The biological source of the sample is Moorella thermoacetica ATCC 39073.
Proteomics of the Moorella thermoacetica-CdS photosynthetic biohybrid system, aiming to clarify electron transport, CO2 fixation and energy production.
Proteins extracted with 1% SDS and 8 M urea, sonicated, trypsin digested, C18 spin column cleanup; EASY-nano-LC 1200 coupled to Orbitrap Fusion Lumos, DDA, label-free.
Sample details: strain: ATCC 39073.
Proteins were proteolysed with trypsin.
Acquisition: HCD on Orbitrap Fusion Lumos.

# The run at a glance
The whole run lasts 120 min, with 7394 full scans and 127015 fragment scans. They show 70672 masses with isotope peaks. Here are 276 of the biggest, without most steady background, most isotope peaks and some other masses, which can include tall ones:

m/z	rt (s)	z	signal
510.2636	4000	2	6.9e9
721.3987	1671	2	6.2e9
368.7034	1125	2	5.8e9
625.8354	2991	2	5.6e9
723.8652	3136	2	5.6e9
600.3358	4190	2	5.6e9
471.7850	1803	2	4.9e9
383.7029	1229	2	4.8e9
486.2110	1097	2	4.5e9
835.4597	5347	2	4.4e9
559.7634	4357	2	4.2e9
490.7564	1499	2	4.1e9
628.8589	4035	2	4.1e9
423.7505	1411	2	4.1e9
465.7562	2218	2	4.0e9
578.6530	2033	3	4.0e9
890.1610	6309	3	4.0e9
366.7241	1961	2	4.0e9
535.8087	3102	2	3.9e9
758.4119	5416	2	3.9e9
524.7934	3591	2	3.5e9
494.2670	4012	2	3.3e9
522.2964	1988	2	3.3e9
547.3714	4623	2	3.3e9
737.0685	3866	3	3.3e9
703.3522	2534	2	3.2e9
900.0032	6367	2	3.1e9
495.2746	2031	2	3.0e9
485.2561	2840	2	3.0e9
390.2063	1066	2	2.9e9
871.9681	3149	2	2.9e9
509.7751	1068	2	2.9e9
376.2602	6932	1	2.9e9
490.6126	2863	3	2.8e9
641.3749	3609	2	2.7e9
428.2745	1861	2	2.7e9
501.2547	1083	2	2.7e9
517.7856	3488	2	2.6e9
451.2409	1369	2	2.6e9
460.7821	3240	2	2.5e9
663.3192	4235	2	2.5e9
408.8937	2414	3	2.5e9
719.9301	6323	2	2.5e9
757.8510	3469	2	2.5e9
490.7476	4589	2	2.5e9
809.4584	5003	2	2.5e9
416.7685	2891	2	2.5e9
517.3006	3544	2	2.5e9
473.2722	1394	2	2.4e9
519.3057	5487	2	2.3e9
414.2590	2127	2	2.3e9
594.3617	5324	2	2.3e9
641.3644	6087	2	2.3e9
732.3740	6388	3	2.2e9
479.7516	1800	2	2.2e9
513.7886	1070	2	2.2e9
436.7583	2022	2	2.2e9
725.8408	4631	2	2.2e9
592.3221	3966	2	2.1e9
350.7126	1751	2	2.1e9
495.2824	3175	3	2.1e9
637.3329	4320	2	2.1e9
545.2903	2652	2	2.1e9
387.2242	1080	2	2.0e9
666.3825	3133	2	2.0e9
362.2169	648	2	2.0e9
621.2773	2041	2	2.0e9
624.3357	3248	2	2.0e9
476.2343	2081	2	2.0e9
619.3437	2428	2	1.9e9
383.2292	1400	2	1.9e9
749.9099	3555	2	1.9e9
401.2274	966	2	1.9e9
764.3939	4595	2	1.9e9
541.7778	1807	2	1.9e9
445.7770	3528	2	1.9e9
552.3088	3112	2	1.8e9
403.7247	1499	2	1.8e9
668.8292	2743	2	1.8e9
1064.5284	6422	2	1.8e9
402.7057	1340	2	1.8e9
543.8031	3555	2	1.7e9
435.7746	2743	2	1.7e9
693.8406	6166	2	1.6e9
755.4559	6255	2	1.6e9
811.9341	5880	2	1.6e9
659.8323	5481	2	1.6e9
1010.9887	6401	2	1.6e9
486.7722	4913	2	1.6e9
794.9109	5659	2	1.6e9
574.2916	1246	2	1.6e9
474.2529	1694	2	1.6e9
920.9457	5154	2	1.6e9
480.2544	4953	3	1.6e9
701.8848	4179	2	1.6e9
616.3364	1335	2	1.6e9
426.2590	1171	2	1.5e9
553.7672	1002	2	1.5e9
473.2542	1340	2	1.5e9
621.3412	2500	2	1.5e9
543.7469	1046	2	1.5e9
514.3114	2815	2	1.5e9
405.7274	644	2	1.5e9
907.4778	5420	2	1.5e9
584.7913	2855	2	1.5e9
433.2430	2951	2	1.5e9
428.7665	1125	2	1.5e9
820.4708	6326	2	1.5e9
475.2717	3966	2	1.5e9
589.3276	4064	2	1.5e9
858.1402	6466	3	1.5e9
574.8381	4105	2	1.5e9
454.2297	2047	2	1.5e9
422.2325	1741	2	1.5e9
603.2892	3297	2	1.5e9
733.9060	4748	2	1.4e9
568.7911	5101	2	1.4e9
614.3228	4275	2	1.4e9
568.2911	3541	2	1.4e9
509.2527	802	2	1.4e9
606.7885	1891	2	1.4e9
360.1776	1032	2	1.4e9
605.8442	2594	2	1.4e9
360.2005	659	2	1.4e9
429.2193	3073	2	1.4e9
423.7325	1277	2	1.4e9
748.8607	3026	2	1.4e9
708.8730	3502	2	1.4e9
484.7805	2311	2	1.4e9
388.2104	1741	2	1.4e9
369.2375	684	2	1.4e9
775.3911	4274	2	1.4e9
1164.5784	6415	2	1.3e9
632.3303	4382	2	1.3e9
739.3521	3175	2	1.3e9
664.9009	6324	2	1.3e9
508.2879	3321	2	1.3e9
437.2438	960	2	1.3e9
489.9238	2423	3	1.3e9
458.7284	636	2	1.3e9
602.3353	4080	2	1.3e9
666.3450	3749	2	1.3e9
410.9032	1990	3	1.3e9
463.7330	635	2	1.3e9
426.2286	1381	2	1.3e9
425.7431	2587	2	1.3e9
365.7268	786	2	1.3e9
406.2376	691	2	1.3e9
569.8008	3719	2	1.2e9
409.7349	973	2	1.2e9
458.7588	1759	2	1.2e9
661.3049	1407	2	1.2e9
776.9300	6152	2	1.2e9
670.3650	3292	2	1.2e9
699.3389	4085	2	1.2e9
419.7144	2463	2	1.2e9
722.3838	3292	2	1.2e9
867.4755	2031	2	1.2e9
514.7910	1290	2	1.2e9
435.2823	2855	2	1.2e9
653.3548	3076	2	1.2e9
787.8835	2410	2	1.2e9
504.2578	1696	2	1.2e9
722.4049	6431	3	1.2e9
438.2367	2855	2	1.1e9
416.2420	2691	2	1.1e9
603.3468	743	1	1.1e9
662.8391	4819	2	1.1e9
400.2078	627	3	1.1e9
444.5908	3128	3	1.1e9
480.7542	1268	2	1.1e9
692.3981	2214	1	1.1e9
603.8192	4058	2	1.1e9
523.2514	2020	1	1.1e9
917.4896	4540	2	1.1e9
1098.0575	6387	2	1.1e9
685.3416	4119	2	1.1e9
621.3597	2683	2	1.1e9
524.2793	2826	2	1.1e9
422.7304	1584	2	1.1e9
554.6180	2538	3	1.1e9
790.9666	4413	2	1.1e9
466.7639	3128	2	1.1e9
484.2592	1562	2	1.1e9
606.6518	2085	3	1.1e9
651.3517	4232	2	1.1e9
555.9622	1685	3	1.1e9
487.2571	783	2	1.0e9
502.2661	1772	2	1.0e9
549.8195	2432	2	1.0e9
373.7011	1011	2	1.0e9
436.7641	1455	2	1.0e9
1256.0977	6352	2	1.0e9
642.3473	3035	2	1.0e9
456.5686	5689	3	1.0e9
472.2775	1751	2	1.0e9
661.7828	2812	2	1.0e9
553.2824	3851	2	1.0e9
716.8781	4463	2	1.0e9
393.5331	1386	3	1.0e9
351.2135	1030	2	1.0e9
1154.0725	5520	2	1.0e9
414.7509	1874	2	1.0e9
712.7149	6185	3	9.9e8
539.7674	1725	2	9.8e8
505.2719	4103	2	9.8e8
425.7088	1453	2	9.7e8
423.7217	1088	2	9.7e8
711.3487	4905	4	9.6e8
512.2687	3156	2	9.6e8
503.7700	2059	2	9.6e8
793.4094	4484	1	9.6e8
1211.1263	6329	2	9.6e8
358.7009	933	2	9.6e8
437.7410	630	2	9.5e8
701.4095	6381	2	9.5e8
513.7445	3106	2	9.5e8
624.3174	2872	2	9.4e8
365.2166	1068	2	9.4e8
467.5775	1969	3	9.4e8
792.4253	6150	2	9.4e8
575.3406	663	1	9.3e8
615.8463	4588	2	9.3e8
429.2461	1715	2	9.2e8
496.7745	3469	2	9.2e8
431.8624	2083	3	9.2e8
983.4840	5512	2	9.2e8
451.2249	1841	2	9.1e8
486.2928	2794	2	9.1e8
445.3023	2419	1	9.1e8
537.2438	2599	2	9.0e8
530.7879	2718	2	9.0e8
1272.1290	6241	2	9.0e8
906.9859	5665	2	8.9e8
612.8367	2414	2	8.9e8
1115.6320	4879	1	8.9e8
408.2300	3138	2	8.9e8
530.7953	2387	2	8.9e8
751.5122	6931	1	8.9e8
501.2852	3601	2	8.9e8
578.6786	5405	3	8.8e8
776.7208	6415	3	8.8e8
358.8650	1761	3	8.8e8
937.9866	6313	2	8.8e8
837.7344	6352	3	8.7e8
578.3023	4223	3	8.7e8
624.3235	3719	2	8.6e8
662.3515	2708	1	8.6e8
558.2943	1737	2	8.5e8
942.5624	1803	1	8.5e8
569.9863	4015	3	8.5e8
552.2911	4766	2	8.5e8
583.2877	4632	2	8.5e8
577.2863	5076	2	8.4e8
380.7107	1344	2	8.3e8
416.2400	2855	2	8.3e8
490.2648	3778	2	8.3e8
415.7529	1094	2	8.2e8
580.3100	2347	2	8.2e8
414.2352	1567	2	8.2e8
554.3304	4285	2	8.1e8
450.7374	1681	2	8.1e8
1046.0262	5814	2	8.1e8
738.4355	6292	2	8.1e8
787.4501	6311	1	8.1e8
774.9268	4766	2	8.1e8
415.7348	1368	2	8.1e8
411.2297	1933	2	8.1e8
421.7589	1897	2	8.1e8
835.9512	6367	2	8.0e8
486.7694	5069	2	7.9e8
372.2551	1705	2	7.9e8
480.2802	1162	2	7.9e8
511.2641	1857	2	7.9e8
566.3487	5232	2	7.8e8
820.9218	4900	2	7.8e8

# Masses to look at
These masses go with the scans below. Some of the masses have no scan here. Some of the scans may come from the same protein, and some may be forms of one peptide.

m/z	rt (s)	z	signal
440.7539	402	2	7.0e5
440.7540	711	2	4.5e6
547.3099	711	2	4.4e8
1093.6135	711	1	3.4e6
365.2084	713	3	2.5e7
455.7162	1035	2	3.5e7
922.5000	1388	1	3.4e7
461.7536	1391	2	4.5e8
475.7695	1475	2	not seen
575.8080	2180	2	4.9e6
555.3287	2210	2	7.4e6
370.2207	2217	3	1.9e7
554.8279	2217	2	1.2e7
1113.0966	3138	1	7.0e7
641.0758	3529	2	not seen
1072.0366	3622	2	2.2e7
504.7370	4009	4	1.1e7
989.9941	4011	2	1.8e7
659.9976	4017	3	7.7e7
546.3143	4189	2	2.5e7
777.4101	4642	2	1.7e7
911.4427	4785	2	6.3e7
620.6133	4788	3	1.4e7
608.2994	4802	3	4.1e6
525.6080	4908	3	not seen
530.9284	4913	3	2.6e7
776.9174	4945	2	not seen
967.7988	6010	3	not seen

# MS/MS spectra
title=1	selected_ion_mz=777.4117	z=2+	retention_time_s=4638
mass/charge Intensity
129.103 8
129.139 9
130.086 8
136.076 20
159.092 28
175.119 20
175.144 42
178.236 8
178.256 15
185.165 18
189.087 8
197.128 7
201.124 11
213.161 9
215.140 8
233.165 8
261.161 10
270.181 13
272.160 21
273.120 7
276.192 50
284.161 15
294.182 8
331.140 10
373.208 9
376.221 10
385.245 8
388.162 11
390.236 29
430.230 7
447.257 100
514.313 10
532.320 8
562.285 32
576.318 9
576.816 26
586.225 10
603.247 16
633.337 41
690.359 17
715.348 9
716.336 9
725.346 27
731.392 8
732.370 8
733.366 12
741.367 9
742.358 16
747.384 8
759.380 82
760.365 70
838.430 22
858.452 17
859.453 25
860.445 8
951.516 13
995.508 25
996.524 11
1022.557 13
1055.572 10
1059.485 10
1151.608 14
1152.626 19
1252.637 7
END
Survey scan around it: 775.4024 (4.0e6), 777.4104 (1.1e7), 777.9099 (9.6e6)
Rank 1: TSLTEALLYN[Deamidated]AGATK (confidence 99%)
Source protein: Elongation factor G (Moth_1142, Q2RJD3)
Annotation: 447.257 (y5) | 562.285 (y6) | 390.236 (int(LLY)) | 725.346 (y7) | 838.430 (y8) | 136.076 (imm(Y)) | 284.161 (b3-H2O) | 1151.608 (y11) | 1022.557 (y10) | 951.516 (y9) | 376.221 (y4) | 189.087 (b2) | 130.086 (y1-NH3) | 129.103 (y1-H2O) | 1252.637 (y12) | 430.230 (y5-NH3)

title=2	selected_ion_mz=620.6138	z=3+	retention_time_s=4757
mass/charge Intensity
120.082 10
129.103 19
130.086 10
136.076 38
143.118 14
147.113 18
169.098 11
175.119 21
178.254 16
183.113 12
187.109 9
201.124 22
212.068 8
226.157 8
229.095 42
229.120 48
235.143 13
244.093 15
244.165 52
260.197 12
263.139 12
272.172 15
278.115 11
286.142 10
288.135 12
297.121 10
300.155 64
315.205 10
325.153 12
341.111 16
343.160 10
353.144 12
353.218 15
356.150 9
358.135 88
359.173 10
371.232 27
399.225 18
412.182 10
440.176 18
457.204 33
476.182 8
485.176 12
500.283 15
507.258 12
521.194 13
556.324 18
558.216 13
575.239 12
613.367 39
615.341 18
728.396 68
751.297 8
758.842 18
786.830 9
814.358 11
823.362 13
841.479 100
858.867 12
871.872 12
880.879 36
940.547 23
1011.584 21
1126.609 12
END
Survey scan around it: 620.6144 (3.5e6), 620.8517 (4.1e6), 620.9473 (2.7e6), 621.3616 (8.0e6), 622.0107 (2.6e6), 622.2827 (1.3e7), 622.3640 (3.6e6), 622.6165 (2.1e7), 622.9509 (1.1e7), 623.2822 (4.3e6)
Rank 1: VDEGNTVTDYLPEEIK, carrying a calcium ion in place of two protons (+37.947 Da) at an undetermined site (confidence 40%)
Source protein: Elongation factor G (Moth_1142, Q2RJD3), if the peptide is right
Annotation: 136.076 (imm(Y)) | 880.879 (y15²⁺) | 371.232 (y3-H2O) | 129.103 (y1-H2O) | 615.341 (y5) | 147.113 (y1) | 758.842 (y13²⁺) | 823.362 (y14²⁺) | 871.872 (y15-H2O²⁺) | 260.197 (y2) | 814.358 (y14-H2O²⁺) | 130.086 (y1-NH3) | 187.109 (a2)

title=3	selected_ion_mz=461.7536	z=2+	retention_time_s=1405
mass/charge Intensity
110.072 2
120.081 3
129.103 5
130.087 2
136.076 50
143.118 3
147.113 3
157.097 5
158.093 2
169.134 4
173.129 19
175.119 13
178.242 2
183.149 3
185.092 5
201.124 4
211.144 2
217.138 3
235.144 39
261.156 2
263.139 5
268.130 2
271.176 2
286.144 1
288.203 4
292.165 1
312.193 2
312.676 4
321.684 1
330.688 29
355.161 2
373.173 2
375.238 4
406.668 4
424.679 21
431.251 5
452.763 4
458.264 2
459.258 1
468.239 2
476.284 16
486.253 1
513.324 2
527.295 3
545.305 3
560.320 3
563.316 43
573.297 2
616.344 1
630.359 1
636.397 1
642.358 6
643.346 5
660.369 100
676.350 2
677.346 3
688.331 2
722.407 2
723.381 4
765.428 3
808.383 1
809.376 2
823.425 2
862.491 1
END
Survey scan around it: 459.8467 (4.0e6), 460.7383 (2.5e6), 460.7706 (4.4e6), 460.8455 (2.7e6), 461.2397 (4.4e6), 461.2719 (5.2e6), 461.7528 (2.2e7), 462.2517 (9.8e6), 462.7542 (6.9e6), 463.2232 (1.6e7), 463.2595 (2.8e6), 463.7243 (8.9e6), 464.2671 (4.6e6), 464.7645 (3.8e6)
Rank 1: VYPSTSIR (confidence 99%)
Source protein: Elongation factor G (Moth_1142, Q2RJD3)
Annotation: 660.369 (y6) | 136.076 (imm(Y)) | 563.316 (y5) | 235.144 (a2) | 330.688 (y6²⁺) | 173.129 (int(SI-CO)) | 476.284 (y4) | 175.119 (y1) | 642.358 (y6-H2O) | 263.139 (b2) | 643.346 (y6-NH3) | 157.097 (int(PS-CO)) | 185.092 (int(PS)) | 201.124 (int(SI)) | 375.238 (y3) | 288.203 (y2) | 545.305 (y5-H2O) | 158.093 (y1-NH3) | 823.425 (y7) | 373.173 (int(PSTS)) | 271.176 (y2-NH3) | 321.684 (y6-H2O²⁺) | 459.258 (y4-NH3) | 486.253 (int(PSTSI))

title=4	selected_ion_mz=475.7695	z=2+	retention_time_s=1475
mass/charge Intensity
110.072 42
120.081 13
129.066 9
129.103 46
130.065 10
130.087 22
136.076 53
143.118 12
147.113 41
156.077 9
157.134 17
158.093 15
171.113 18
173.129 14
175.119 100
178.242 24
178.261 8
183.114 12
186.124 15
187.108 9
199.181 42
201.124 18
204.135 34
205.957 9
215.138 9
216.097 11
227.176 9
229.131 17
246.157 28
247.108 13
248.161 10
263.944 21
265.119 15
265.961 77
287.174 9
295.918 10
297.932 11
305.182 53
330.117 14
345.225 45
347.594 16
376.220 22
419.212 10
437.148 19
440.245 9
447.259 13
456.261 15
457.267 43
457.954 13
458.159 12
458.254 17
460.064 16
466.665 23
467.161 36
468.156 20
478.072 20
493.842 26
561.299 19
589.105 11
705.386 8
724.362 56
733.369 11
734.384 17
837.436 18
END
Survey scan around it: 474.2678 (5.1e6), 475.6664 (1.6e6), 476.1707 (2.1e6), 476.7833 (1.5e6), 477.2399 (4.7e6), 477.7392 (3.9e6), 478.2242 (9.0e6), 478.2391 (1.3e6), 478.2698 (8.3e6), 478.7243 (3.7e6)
Rank 1: LLYNAGATK (confidence 98%)
Source protein: Elongation factor G (Moth_1142, Q2RJD3)
Annotation: 724.362 (y7) | 136.076 (imm(Y)) | 129.103 (y1-H2O) | 199.181 (a2) | 147.113 (y1) | 376.220 (y4) | 130.087 (y1-NH3) | 561.299 (y6) | 837.436 (y8) | 447.259 (y5) | 248.161 (y2) | 227.176 (b2)

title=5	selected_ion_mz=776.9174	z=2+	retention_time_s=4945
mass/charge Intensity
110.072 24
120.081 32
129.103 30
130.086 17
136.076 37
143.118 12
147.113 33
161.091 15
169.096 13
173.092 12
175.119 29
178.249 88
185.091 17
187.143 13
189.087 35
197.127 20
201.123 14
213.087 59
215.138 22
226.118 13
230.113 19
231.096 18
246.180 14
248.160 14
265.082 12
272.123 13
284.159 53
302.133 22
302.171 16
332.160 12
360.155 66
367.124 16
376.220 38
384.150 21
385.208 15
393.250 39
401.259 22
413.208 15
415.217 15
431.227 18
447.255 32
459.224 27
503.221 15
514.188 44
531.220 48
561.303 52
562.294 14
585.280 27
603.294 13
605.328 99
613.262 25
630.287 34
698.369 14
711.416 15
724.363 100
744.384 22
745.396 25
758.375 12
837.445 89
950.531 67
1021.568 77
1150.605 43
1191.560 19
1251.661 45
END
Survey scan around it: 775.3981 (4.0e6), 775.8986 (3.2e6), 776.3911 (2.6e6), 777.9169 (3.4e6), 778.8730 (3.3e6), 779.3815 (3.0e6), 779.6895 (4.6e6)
Compared with scan 1, this peptide measures about 0.99 Da lighter. The peaks in common include scan 1's b2, y4 and y5. Shifted by that mass: that scan's y6 to 561.303, y7 to 724.363, y8 to 837.445, y9 to 950.531, y10 to 1021.568.
Rank 1: TSLTEALLYNAGATK (confidence 99%)
Source protein: Elongation factor G (Moth_1142, Q2RJD3)
Annotation: 724.363 (y7) | 837.445 (y8) | 1021.568 (y10) | 950.531 (y9) | 213.087 (int(TE-H2O)) | 284.159 (b3-H2O) | 561.303 (y6) | 1251.661 (y12) | 1150.605 (y11) | 376.220 (y4) | 136.076 (imm(Y)) | 189.087 (b2) | 147.113 (y1) | 447.255 (y5) | 129.103 (y1-H2O) | 585.280 (b6-H2O) | 215.138 (int(LT)) | 302.133 (int(TEA)) | 197.127 (int(LT-H2O)) | 230.113 (int(GAT)) | 231.096 (int(TE)) | 130.086 (y1-NH3) | 302.171 (b3) | 385.208 (b4-H2O) | 415.217 (int(LTEA)) | 161.091 (a2) | 248.160 (y2) | 201.123 (int(SL)) | 698.369 (b7-H2O) | 187.143 (int(LT-CO)) | 603.294 (b6) | 173.092 (int(AT))

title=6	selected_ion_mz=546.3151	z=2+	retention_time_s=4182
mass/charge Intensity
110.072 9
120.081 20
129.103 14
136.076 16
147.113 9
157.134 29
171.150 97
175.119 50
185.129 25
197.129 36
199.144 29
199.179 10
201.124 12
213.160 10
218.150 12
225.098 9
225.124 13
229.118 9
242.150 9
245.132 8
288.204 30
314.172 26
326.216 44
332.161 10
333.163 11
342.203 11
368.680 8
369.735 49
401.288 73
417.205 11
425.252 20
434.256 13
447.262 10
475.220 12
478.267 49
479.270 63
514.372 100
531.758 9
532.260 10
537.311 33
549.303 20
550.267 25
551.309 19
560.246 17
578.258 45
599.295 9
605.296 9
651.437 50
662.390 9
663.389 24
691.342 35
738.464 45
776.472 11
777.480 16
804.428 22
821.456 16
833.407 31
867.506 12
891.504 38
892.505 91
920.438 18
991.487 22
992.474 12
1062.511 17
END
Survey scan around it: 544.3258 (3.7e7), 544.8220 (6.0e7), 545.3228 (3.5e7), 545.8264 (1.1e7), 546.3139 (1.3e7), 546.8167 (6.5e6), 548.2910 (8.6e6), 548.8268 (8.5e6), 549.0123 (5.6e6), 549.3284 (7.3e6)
Rank 1: [Gln->pyro-Glu]-QLESHLLLR (confidence 99%)
Source protein: Protein translocase subunit SecY (secY, Q2RFR7)
Annotation: 514.372 (y4) | 401.288 (y3) | 651.437 (y5) | 175.119 (y1) | 369.735 (y6²⁺) | 738.464 (y6) | 578.258 (b5) | 326.216 (y5²⁺) | 197.129 (a2) | 691.342 (b6) | 537.311 (p-H2O²⁺) | 288.204 (y2) | 550.267 (a5) | 804.428 (b7) | 425.252 (y7-H2O²⁺) | 560.246 (b5-H2O) | 434.256 (y7²⁺) | 225.124 (b2) | 867.506 (y7) | 225.098 (int(SH)) | 110.072 (imm(H))
Apparently also in the isolation window: VVDLLAPYAK (2+, m/z 544.82): 147.113 (y1) | 199.144 (b2) | 218.150 (y2) | 314.172 (b3) | 478.267 (y4) | 549.303 (y5) | 662.390 (y6)

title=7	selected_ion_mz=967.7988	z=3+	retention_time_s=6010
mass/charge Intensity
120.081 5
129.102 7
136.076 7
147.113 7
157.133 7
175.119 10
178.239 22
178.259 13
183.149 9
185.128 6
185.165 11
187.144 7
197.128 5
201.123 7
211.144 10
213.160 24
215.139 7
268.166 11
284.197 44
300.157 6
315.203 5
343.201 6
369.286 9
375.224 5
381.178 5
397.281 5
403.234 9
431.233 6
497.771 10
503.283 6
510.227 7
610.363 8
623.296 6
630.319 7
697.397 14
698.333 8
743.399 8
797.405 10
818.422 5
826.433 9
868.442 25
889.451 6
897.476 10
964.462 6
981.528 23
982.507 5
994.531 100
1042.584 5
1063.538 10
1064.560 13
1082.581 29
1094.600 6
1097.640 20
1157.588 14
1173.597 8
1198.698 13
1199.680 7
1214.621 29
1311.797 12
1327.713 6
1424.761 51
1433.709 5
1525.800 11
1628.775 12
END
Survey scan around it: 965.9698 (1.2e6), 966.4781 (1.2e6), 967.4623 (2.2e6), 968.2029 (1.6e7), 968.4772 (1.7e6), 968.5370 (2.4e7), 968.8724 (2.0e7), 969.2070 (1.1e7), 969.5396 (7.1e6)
Rank 1: no peptide assigned
Part of the spectrum fits: VLAIPDDKEIVAITPLGYPAESPVAAPR (3+, m/z 968.20): 175.119 (y1) | 213.160 (b2) | 284.197 (b3) | 397.281 (b4) | 610.363 (y6) | 697.397 (y7) | 897.476 (y9) | 981.528 (b9) | 994.531 (y10) | 1157.588 (y11) | 1214.621 (y12) | 1424.761 (y14) | 1525.800 (y15)

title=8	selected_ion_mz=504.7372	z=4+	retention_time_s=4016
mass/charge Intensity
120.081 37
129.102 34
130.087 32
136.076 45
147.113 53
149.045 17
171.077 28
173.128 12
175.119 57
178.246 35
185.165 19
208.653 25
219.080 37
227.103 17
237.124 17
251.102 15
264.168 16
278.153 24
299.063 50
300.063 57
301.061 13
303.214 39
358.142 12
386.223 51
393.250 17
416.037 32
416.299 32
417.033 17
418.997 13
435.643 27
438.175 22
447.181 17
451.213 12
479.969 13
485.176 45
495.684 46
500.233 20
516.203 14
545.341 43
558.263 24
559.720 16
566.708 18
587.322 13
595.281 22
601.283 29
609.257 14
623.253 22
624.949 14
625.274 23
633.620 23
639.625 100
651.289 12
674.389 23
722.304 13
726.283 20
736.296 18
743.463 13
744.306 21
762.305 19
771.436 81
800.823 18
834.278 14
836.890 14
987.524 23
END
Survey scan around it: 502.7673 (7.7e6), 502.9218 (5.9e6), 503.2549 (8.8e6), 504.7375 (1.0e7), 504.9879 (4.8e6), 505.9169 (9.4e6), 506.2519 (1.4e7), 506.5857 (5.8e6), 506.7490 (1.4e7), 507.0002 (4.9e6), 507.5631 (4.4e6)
Rank 1: VDEGNTVTDYLPEEIKR with a calcium ion in place of two protons (+37.947 Da) (unlocalised) (confidence 90%)
Source protein: Elongation factor G (Moth_1142, Q2RJD3)
Annotation: 639.625 (y16³⁺) | 771.436 (y6) | 175.119 (y1) | 386.223 (y6²⁺) | 136.076 (imm(Y)) | 545.341 (y4) | 303.214 (y2) | 416.299 (y3) | 601.283 (y15³⁺) | 208.653 (y3²⁺) | 558.263 (y14³⁺) | 674.389 (y5) | 500.233 (p-H2O⁴⁺) | 264.168 (y4-H2O²⁺) | 836.890 (y14²⁺) | 479.969 (y16⁴⁺) | 451.213 (y15⁴⁺)

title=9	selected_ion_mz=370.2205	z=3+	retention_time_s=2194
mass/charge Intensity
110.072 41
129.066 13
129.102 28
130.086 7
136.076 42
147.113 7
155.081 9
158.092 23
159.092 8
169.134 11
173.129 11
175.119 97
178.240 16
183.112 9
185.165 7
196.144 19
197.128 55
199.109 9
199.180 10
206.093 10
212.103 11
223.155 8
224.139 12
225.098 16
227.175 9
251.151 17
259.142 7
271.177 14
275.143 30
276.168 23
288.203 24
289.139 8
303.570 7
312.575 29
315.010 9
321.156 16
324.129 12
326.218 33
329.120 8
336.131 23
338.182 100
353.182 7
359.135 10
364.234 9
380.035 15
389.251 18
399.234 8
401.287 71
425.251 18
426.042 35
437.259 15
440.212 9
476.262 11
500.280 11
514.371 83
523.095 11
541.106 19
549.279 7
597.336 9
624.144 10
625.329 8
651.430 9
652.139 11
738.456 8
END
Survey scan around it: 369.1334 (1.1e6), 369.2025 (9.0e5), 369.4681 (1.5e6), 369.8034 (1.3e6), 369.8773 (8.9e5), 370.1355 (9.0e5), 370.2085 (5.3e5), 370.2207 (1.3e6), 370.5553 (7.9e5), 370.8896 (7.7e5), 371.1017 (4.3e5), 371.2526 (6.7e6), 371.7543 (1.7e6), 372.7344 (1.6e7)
Against scan 6, this peptide measures about 17.02 Da heavier. Shared peaks include scan 6's y1, y2, y3, y4, y5, y5²⁺ and y6.
Rank 1: QLESHLLLR (confidence 99%)
Source protein: Protein translocase subunit SecY (secY, Q2RFR7)
Annotation: 338.182 (int(SHL)) | 175.119 (y1) | 514.371 (y4) | 401.287 (y3) | 110.072 (imm(H)) | 326.218 (y5²⁺) | 288.203 (y2) | 158.092 (y1-NH3) | 425.251 (y7-H2O²⁺) | 271.177 (y2-NH3) | 224.139 (b2-H2O) | 440.212 (b4-H2O) | 651.430 (y5) | 364.234 (int(HLL)) | 289.139 (b5-H2O²⁺) | 738.456 (y6) | 353.182 (b3-H2O)

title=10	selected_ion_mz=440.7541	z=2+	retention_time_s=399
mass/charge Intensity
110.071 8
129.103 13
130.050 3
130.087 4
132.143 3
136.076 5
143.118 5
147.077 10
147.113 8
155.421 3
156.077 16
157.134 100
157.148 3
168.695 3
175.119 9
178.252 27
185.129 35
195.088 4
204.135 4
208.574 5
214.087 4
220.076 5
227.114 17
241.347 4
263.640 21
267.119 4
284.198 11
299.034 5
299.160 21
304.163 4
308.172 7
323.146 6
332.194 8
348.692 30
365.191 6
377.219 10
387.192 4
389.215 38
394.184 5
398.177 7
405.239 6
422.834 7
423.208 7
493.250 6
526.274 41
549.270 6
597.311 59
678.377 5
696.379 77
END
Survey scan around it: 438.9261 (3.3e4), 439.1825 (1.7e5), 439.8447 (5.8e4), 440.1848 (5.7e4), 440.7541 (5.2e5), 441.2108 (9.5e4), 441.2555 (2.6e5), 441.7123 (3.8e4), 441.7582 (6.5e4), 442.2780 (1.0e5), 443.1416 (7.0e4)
Rank 1: AIVAHGGAGK (confidence 99%)
Source protein: Elongation factor G (Moth_1142, Q2RJD3)
Annotation: 157.134 (a2) | 696.379 (y8) | 597.311 (y7) | 526.274 (y6) | 389.215 (y5) | 185.129 (b2) | 348.692 (y8²⁺) | 299.160 (y7²⁺) | 263.640 (y6²⁺) | 129.103 (y1-H2O) | 284.198 (b3) | 332.194 (y4) | 110.071 (imm(H)) | 147.113 (y1) | 308.172 (int(VAH)) | 323.146 (int(AHGG)) | 405.239 (y9²⁺) | 365.191 (int(VAHG)) | 130.087 (y1-NH3) | 195.088 (int(HG)) | 204.135 (y2)

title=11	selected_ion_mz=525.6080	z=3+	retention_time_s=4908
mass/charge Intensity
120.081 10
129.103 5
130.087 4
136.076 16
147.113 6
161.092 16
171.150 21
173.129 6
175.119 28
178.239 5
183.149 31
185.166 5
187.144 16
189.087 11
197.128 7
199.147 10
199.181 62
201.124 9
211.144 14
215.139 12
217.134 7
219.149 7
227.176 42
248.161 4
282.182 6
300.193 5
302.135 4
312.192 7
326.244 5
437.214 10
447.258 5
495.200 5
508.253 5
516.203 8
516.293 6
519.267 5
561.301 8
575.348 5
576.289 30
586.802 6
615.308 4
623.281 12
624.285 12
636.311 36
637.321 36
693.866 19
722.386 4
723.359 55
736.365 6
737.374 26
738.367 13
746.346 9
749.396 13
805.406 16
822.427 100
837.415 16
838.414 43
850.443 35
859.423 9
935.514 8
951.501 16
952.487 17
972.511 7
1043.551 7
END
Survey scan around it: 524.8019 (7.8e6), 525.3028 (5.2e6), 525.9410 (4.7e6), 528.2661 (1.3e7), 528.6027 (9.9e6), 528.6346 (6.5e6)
Rank 1: no reliable match

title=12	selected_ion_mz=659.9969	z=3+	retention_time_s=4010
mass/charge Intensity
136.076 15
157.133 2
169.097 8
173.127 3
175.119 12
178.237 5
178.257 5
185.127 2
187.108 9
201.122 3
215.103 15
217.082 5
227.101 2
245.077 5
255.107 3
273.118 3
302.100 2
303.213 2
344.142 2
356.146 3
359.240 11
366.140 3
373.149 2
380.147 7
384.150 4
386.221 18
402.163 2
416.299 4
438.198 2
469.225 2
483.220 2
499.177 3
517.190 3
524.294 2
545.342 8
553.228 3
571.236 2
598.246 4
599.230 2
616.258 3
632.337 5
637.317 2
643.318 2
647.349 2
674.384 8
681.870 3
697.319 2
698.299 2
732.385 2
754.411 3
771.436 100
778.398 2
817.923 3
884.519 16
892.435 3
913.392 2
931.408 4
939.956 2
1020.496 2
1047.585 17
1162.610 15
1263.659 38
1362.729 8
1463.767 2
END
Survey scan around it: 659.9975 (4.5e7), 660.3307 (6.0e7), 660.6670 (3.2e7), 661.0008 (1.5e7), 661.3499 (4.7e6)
Relative to scan 8, the neutral mass is about 37.95 Da lighter. Shared peaks include that scan's y1, y2, y3, y4, y5, y6 and y6²⁺. Shifted by that mass, divided by the ion's charge: scan 8's y14²⁺ to 817.923.
Rank 1: VDEGNTVTDYLPEEIKR (confidence 99%)
Source protein: Elongation factor G (Moth_1142, Q2RJD3)
Annotation: 771.436 (y6) | 1263.659 (y10) | 386.221 (y6²⁺) | 1047.585 (y8) | 884.519 (y7) | 136.076 (imm(Y)) | 215.103 (b2) | 1162.610 (y9) | 175.119 (y1) | 187.108 (a2) | 1362.729 (y11) | 545.342 (y4) | 674.384 (y5) | 380.147 (int(TDY)) | 217.082 (int(TD)) | 632.337 (y10²⁺) | 245.077 (int(DE)) | 931.408 (b9) | 598.246 (b6-H2O) | 416.299 (y3) | 616.258 (b6) | 754.411 (y6-NH3) | 681.870 (y11²⁺) | 817.923 (y14²⁺) | 173.127 (int(TV-CO)) | 273.118 (int(GNT)) | 255.107 (int(GNT-H2O)) | 356.146 (int(PEE)) | 201.122 (int(TV)) | 698.299 (b7-NH3) | 344.142 (b3) | 913.392 (b9-H2O) | 303.213 (y2) | 599.230 (b6-NH3) | 524.294 (y8²⁺) | 732.385 (y12²⁺) | 402.163 (int(EGNT)) | 227.101 (int(PE)) | 302.100 (int(DEG)) | 1463.767 (y12) | 939.956 (y16²⁺) | 697.319 (b7-H2O)

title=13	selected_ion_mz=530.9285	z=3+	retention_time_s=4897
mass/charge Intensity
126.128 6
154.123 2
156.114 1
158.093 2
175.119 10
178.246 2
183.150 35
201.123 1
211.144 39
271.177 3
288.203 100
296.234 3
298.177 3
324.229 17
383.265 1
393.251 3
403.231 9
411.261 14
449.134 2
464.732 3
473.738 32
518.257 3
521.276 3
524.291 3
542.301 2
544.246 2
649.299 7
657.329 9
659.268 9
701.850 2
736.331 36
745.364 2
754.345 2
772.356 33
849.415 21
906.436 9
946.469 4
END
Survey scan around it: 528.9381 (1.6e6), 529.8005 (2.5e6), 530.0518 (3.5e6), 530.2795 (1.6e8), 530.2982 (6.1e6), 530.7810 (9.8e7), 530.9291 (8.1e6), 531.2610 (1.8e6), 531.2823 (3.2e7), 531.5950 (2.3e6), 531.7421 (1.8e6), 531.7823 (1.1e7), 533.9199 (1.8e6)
Rank 1: TSLTEALLYNAGATK with a potassium ion in place of a proton (+37.956 Da); the site is not settled (confidence 35%)
Source protein: Elongation factor G (Moth_1142, Q2RJD3), if the peptide is right
Annotation: 736.331 (b7-H2O) | 849.415 (b8-H2O) | 754.345 (b7) | 745.364 (y14²⁺) | 701.850 (y13²⁺)

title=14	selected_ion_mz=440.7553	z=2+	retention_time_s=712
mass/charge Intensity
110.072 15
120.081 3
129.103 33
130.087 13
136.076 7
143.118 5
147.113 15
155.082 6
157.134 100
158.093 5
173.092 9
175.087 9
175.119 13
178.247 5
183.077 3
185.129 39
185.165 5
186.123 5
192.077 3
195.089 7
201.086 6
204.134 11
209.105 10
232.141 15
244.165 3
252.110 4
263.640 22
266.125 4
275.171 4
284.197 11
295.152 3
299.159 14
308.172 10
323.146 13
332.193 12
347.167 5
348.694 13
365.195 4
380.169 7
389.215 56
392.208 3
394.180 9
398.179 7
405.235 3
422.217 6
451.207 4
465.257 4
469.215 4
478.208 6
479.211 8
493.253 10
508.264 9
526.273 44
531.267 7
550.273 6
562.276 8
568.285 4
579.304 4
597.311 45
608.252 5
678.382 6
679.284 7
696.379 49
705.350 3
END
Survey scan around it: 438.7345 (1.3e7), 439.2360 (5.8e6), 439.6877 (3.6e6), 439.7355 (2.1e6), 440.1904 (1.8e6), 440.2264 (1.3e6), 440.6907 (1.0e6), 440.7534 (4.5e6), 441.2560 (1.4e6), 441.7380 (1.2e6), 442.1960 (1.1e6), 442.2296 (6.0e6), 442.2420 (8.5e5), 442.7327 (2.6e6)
Same precursor as scan 10, but 5 min later. Shared peaks include that scan's y5, y6, y6²⁺, y7, y7²⁺, y8, y8²⁺ and y9²⁺.
Rank 1: AIVAHGGAGK (confidence 99%)
Source protein: Elongation factor G (Moth_1142, Q2RJD3)
Annotation: 157.134 (a2) | 389.215 (y5) | 696.379 (y8) | 597.311 (y7) | 526.273 (y6) | 185.129 (b2) | 129.103 (y1-H2O) | 263.640 (y6²⁺) | 147.113 (y1) | 110.072 (imm(H)) | 299.159 (y7²⁺) | 130.087 (y1-NH3) | 323.146 (int(AHGG)) | 348.694 (y8²⁺) | 332.193 (y4) | 204.134 (y2) | 284.197 (b3) | 308.172 (int(VAH)) | 209.105 (int(AH)) | 195.089 (int(HG)) | 186.123 (y2-H2O) | 365.195 (int(VAHG)) | 275.171 (y3) | 266.125 (int(AHG)) | 252.110 (int(HGG)) | 405.235 (y9²⁺)

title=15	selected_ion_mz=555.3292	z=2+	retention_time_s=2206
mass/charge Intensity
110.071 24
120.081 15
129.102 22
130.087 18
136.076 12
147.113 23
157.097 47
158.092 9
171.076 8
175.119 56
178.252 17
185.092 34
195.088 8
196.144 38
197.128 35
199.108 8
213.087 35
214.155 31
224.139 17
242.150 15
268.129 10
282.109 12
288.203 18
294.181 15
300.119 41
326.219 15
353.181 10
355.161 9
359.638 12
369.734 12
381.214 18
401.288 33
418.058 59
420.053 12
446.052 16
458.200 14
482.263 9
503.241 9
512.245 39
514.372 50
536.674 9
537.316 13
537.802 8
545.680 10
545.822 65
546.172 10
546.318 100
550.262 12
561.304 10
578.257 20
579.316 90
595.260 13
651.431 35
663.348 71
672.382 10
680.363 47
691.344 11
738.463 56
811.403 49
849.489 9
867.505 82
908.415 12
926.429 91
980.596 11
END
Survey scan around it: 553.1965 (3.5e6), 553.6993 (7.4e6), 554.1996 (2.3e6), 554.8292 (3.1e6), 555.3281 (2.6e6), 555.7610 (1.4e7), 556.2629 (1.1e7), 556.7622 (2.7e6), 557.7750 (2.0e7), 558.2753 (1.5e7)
Rank 1: QLESHLLLR selected as M+1 (confidence 99%)
Source protein: Protein translocase subunit SecY (secY, Q2RFR7)
Annotation: 546.318 (p-NH3²⁺) | 867.505 (y7) | 545.822 (p-H2O²⁺) | 175.119 (y1) | 738.463 (y6) | 514.372 (y4) | 651.431 (y5) | 401.288 (y3) | 214.155 (a2) | 110.071 (imm(H)) | 578.257 (b5-NH3) | 288.203 (y2) | 224.139 (b2-H2O) | 242.150 (b2) | 326.219 (y5²⁺) | 369.734 (y6²⁺) | 980.596 (y8) | 691.344 (b6-NH3) | 353.181 (b3-H2O) | 849.489 (y7-H2O) | 158.092 (y1-NH3)

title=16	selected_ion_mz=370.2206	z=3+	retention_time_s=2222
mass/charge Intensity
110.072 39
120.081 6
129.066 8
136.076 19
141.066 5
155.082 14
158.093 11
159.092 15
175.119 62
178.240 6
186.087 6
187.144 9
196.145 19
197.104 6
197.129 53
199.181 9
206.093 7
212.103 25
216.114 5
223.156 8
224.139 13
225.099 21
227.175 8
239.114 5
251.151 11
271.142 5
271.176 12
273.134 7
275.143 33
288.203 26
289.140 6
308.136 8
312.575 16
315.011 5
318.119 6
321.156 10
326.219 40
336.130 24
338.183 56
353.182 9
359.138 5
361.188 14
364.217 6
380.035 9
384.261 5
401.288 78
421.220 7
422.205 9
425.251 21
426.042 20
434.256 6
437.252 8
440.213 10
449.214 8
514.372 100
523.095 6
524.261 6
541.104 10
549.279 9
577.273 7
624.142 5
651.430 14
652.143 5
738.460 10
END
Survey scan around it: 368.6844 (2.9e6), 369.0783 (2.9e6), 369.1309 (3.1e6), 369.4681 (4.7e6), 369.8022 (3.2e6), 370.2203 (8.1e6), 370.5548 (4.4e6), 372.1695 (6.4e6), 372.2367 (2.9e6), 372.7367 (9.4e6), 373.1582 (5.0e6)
The same precursor as scan 9 and at about the same time. Shared peaks include scan 9's y1, y2, y3, y4, y5, y5²⁺ and y6.
Rank 1: QLESHLLLR (confidence 99%)
Source protein: Protein translocase subunit SecY (secY, Q2RFR7)
Annotation: 514.372 (y4) | 401.288 (y3) | 175.119 (y1) | 338.183 (int(SHL)) | 326.219 (y5²⁺) | 110.072 (imm(H)) | 288.203 (y2) | 425.251 (y7-H2O²⁺) | 225.099 (int(SH)) | 651.430 (y5) | 224.139 (b2-H2O) | 271.176 (y2-NH3) | 158.093 (y1-NH3) | 251.151 (int(HL)) | 440.213 (b4-H2O) | 738.460 (y6) | 353.182 (b3-H2O) | 199.181 (int(LL-CO)) | 223.156 (int(HL-CO)) | 227.175 (int(LL)) | 577.273 (b5-H2O) | 289.140 (b5-H2O²⁺) | 197.104 (int(SH-CO)) | 364.217 (p-H2O³⁺) | 434.256 (y7²⁺) | 384.261 (y3-NH3)

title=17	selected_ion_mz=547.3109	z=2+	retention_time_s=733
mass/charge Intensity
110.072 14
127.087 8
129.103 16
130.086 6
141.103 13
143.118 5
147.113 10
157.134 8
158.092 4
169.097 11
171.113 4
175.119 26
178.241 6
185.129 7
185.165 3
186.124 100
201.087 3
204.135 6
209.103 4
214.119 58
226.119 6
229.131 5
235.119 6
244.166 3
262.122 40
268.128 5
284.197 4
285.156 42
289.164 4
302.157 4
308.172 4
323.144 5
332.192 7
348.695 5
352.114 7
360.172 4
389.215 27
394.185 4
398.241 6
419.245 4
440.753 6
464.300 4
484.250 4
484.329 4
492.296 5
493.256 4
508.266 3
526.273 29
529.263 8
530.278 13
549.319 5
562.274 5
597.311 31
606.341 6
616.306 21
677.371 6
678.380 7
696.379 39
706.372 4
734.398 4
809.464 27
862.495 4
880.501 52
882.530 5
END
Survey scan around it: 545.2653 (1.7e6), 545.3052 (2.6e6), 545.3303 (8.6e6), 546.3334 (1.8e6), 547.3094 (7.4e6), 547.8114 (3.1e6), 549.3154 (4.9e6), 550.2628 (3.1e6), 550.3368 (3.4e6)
Relative to scan 14, the neutral mass is about 213.11 Da heavier. The two peak together, so the shorter may have broken off the longer in the ion source. The peaks in common include that scan's y1, y2, y4, y5, y6, y7, y8 and y8²⁺. Shifted by that mass: scan 14's b2 to 398.241 (b4 here).
Rank 1: NVAIVAHGGAGK (confidence 99%)
Source protein: Elongation factor G (Moth_1142, Q2RJD3)
Annotation: 186.124 (a2) | 214.119 (b2) | 880.501 (y10) | 285.156 (b3) | 696.379 (y8) | 597.311 (y7) | 526.273 (y6) | 389.215 (y5) | 809.464 (y9) | 129.103 (y1-H2O) | 110.072 (imm(H)) | 147.113 (y1) | 157.134 (int(AI-CO)) | 185.129 (int(AI)) | 332.192 (y4) | 398.241 (b4) | 204.135 (y2) | 440.753 (y10²⁺) | 130.086 (y1-NH3) | 323.144 (int(AHGG)) | 268.128 (b3-NH3) | 143.118 (int(VA-CO)) | 348.695 (y8²⁺) | 171.113 (int(VA)) | 284.197 (int(VAI)) | 209.103 (int(AH)) | 308.172 (int(VAH))

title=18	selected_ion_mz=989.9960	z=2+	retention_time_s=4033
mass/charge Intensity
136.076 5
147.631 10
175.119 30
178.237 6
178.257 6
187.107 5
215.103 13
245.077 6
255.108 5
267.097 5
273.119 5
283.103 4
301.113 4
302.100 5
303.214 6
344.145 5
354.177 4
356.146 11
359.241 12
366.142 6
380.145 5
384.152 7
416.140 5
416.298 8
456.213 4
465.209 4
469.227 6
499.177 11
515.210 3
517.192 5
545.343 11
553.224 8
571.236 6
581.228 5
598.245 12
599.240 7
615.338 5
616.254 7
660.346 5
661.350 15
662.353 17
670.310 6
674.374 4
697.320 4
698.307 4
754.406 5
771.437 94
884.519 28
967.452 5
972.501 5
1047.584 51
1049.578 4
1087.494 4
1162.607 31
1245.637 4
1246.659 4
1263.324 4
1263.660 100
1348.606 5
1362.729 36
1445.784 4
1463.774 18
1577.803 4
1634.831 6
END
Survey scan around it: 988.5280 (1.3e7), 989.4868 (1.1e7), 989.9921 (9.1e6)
Rank 1: VDEGNTVTDYLPEEIKR selected as M+1 (confidence 99%)
Source protein: Elongation factor G (Moth_1142, Q2RJD3)
Annotation: 1263.660 (y10) | 771.437 (y6) | 1047.584 (y8) | 1362.729 (y11) | 1162.607 (y9) | 175.119 (y1) | 884.519 (y7) | 1463.774 (y12) | 215.103 (b2) | 598.245 (b6-H2O) | 356.146 (int(PEE)) | 545.343 (y4) | 416.298 (y3) | 616.254 (b6) | 469.227 (int(LPEE)) | 245.077 (int(DE)) | 303.214 (y2) | 1634.831 (y14) | 416.140 (int(DEGN)) | 255.108 (int(GNT-H2O)) | 754.406 (y6-NH3) | 344.145 (b3) | 273.119 (int(GNT)) | 380.145 (int(TDY)) | 136.076 (imm(Y)) | 302.100 (int(DEG)) | 187.107 (a2) | 283.103 (int(EGN-H2O)) | 1577.803 (y13) | 301.113 (int(EGN)) | 697.320 (b7-H2O) | 1245.637 (y10-H2O) | 698.307 (b7-NH3) | 674.374 (y5) | 515.210 (b5)

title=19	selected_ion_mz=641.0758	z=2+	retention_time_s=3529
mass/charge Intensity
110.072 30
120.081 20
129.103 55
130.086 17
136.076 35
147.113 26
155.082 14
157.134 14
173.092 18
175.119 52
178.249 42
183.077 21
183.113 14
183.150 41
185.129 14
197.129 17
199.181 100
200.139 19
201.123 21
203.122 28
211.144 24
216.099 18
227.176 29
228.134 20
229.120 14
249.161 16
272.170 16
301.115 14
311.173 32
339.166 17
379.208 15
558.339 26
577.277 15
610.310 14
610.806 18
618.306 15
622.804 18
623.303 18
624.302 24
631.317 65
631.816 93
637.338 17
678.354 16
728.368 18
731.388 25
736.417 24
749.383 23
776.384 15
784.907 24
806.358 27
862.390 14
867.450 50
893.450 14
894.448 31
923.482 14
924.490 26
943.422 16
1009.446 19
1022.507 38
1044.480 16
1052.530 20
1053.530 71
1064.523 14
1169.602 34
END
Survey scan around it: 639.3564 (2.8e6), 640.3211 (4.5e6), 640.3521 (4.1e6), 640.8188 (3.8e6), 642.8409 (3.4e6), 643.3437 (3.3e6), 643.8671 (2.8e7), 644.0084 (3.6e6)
Rank 1: unknown

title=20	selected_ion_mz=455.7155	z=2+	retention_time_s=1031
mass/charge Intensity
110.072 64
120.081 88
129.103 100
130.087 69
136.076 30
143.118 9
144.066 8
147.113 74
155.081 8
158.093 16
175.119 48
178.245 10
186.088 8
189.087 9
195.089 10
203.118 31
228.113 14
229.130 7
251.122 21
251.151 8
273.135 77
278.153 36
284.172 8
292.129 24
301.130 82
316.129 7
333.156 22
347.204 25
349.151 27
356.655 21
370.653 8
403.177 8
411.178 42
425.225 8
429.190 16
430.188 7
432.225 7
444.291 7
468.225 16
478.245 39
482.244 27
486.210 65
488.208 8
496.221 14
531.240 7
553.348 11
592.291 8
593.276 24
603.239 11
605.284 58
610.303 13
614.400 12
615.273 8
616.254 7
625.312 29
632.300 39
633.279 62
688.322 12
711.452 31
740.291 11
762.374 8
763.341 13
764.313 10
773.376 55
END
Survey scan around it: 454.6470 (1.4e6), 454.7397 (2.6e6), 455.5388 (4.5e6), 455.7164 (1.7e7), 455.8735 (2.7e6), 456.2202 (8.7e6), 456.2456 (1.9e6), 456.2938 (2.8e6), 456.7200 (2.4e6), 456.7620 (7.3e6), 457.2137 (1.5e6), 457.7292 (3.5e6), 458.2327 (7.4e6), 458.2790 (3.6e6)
Rank 1: HYQGFMK (confidence 99%)
Source protein: Protein translocase subunit SecY (secY, Q2RFR7)
Annotation: 129.103 (y1-H2O) | 120.081 (imm(F)) | 301.130 (b2) | 273.135 (a2) | 147.113 (y1) | 130.087 (y1-NH3) | 486.210 (b4) | 110.072 (imm(H)) | 633.279 (b5) | 605.284 (a5) | 411.178 (b3-H2O) | 278.153 (y2) | 136.076 (imm(Y)) | 349.151 (int(YQG)) | 482.244 (y4) | 593.276 (y5-NH3) | 292.129 (int(YQ)) | 333.156 (int(QGF)) | 158.093 (int(QG-CO)) | 429.190 (b3) | 496.221 (int(YQGF)) | 610.303 (y5) | 764.313 (b6) | 615.273 (b5-H2O) | 425.225 (y3) | 186.088 (int(QG)) | 616.254 (b5-NH3)
Apparently also in the isolation window: DTDRDHFMTAR (3+, m/z 455.54): 175.119 (y1) | 347.204 (y3) | 478.245 (y4) | 488.208 (b4) | 603.239 (b5) | 625.312 (y5) | 762.374 (y6)

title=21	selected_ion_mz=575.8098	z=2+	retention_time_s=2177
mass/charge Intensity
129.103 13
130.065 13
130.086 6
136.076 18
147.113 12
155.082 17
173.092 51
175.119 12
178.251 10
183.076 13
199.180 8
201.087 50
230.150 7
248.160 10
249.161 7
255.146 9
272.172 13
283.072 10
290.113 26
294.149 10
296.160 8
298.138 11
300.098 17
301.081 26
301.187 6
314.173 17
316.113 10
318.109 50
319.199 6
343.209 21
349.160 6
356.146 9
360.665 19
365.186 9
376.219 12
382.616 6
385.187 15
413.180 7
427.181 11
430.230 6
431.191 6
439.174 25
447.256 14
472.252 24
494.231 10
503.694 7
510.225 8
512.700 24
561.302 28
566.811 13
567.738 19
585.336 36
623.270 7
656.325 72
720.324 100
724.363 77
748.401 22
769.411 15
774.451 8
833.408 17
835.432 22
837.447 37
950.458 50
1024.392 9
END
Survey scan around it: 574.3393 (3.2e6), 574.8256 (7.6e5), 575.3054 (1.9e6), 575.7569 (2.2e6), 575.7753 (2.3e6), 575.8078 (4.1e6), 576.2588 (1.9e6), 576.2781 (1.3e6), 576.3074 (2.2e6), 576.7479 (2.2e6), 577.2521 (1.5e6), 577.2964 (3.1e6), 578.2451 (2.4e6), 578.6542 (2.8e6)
Relative to scan 4, this peptide measures about 200.08 Da heavier. Shared peaks include that scan's y1, y2, y4, y5, y6, y7 and y8.
Rank 1: EALLYNAGATK (confidence 99%)
Source protein: Elongation factor G (Moth_1142, Q2RJD3)
Annotation: 724.363 (y7) | 173.092 (a2) | 201.087 (b2) | 837.447 (y8) | 561.302 (y6) | 136.076 (imm(Y)) | 314.173 (b3) | 447.256 (y5) | 129.103 (y1-H2O) | 183.076 (b2-H2O) | 147.113 (y1) | 376.219 (y4) | 248.160 (y2) | 296.160 (b3-H2O) | 230.150 (y2-H2O) | 430.230 (y5-NH3) | 301.187 (y3-H2O) | 319.199 (y3) | 130.086 (y1-NH3)

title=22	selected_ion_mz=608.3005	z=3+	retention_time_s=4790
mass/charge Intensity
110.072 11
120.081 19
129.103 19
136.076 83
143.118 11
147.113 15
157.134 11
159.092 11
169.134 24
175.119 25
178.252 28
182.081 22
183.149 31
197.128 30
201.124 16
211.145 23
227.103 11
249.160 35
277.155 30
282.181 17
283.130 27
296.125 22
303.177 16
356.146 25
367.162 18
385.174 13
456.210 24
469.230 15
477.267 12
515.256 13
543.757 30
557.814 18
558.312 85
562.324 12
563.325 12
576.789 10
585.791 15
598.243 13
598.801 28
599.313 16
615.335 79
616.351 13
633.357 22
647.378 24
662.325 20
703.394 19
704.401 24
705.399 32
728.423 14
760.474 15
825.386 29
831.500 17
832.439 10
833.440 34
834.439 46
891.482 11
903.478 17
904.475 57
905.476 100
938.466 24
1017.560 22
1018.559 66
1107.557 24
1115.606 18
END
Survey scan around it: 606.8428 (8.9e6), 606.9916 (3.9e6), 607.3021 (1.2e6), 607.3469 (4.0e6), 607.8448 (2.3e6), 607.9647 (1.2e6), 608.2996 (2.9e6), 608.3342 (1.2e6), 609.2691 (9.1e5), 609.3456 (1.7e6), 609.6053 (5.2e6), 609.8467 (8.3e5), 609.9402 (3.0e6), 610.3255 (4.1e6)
Rank 1: VDEGNTVTDYLPEEIK selected as M+1 (confidence 90%)
Source protein: Elongation factor G (Moth_1142, Q2RJD3)
Annotation: 136.076 (imm(Y)) | 615.335 (y5) | 1107.557 (y9) | 129.103 (y1-H2O) | 147.113 (y1) | 728.423 (y6) | 598.243 (b6-H2O) | 891.482 (y7)

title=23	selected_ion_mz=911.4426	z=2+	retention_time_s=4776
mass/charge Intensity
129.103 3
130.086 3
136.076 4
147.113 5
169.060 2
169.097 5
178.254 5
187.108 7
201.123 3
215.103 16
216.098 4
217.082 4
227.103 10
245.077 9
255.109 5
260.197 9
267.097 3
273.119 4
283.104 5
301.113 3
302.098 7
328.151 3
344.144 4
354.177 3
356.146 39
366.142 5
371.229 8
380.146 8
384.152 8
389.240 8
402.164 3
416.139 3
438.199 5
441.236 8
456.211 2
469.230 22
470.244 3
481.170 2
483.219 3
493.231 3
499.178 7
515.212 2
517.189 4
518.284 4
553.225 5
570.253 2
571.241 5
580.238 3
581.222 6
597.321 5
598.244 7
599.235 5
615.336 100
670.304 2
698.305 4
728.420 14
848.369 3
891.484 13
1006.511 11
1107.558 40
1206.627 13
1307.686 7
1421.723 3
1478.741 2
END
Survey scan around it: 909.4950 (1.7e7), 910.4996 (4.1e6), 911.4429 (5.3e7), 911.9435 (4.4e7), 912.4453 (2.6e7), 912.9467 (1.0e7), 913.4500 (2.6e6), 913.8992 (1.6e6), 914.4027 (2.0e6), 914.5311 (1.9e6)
Against scan 12, the neutral mass is about 156.10 Da lighter. Shared peaks include scan 12's b2 and b3. Shifted by that mass: that scan's y2 to 147.113 (y1 here), y3 to 260.197 (y2 here), y4 to 389.240 (y3 here), y5 to 518.284 (y4 here), y6 to 615.336 (y5 here).
Rank 1: VDEGNTVTDYLPEEIK (confidence 99%)
Source protein: Elongation factor G (Moth_1142, Q2RJD3)
Annotation: 615.336 (y5) | 1107.558 (y9) | 356.146 (int(PEE)) | 469.230 (int(LPEE)) | 215.103 (b2) | 728.420 (y6) | 1206.627 (y10) | 891.484 (y7) | 1006.511 (y8) | 227.103 (int(PE)) | 245.077 (int(DE)) | 260.197 (y2) | 380.146 (int(TDY)) | 389.240 (y3) | 371.229 (y3-H2O) | 187.108 (a2) | 302.098 (int(DEG)) | 1307.686 (y11) | 598.244 (b6-H2O) | 147.113 (y1) | 599.235 (b6-NH3) | 283.104 (int(EGN-H2O)) | 597.321 (y5-H2O) | 255.109 (int(GNT-H2O)) | 273.119 (int(GNT)) | 518.284 (y4) | 217.082 (int(TD)) | 344.144 (b3) | 216.098 (int(NT)) | 698.305 (b7-NH3) | 136.076 (imm(Y)) | 493.231 (int(TDYL)) | 129.103 (y1-H2O) | 402.164 (int(EGNT)) | 416.139 (int(DEGN)) | 301.113 (int(EGN)) | 201.123 (int(TV)) | 1421.723 (y12) | 130.086 (y1-NH3) | 1478.741 (y13) | 515.212 (b5)

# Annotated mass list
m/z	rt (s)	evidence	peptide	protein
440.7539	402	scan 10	AIVAHGGAGK	Elongation factor G (Q2RJD3)
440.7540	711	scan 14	AIVAHGGAGK	Elongation factor G (Q2RJD3)
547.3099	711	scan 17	NVAIVAHGGAGK	Elongation factor G (Q2RJD3)
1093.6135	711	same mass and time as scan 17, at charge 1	NVAIVAHGGAGK	Elongation factor G (Q2RJD3)
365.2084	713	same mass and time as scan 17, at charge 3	NVAIVAHGGAGK	Elongation factor G (Q2RJD3)
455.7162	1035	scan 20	HYQGFMK	secY
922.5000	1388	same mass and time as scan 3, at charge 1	VYPSTSIR	Elongation factor G (Q2RJD3)
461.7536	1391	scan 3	VYPSTSIR	Elongation factor G (Q2RJD3)
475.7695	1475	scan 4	LLYNAGATK	Elongation factor G (Q2RJD3)
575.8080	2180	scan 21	EALLYNAGATK	Elongation factor G (Q2RJD3)
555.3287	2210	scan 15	QLESHLLLR selected as M+1	secY
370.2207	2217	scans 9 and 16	QLESHLLLR	secY
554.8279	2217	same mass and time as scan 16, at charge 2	QLESHLLLR	secY
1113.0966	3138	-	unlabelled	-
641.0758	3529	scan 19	unlabelled	-
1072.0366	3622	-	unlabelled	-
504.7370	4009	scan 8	VDEGNTVTDYLPEEIKR with a calcium ion in place of two protons (+37.947 Da); the site is not settled	Elongation factor G (Q2RJD3)
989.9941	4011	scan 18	VDEGNTVTDYLPEEIKR selected as M+1	Elongation factor G (Q2RJD3)
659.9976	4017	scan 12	VDEGNTVTDYLPEEIKR	Elongation factor G (Q2RJD3)
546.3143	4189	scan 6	[Gln->pyro-Glu]-QLESHLLLR	secY
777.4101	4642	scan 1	TSLTEALLYN[Deamidated]AGATK	Elongation factor G (Q2RJD3)
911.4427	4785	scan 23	VDEGNTVTDYLPEEIK	Elongation factor G (Q2RJD3)
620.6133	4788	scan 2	VDEGNTVTDYLPEEIK + a calcium ion in place of two protons (+37.947 Da) (site open) (only a guess)	Elongation factor G (Q2RJD3), if the peptide is right
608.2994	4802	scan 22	VDEGNTVTDYLPEEIK selected as M+1	Elongation factor G (Q2RJD3)
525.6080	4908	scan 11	unlabelled	-
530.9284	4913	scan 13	TSLTEALLYNAGATK with a potassium ion in place of a proton (+37.956 Da) (unlocalised) (only a guess)	Elongation factor G (Q2RJD3), if the peptide is right
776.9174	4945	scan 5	TSLTEALLYNAGATK	Elongation factor G (Q2RJD3)
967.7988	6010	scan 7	unlabelled	-

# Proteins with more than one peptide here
- Scans 1, 3, 4, 5, 8, 10, 12, 14, 17, 18, 21, 22 and 23: 8 peptides of Elongation factor G (Moth_1142, Q2RJD3). These scans cover residues 3-37 and 42-58 of its 680 residues. Scans 2 and 13 may belong here too.
- Scans 6, 9, 15, 16 and 20: 2 peptides of Protein translocase subunit SecY (secY, Q2RFR7). These scans cover residues 405-420 of its 420 residues.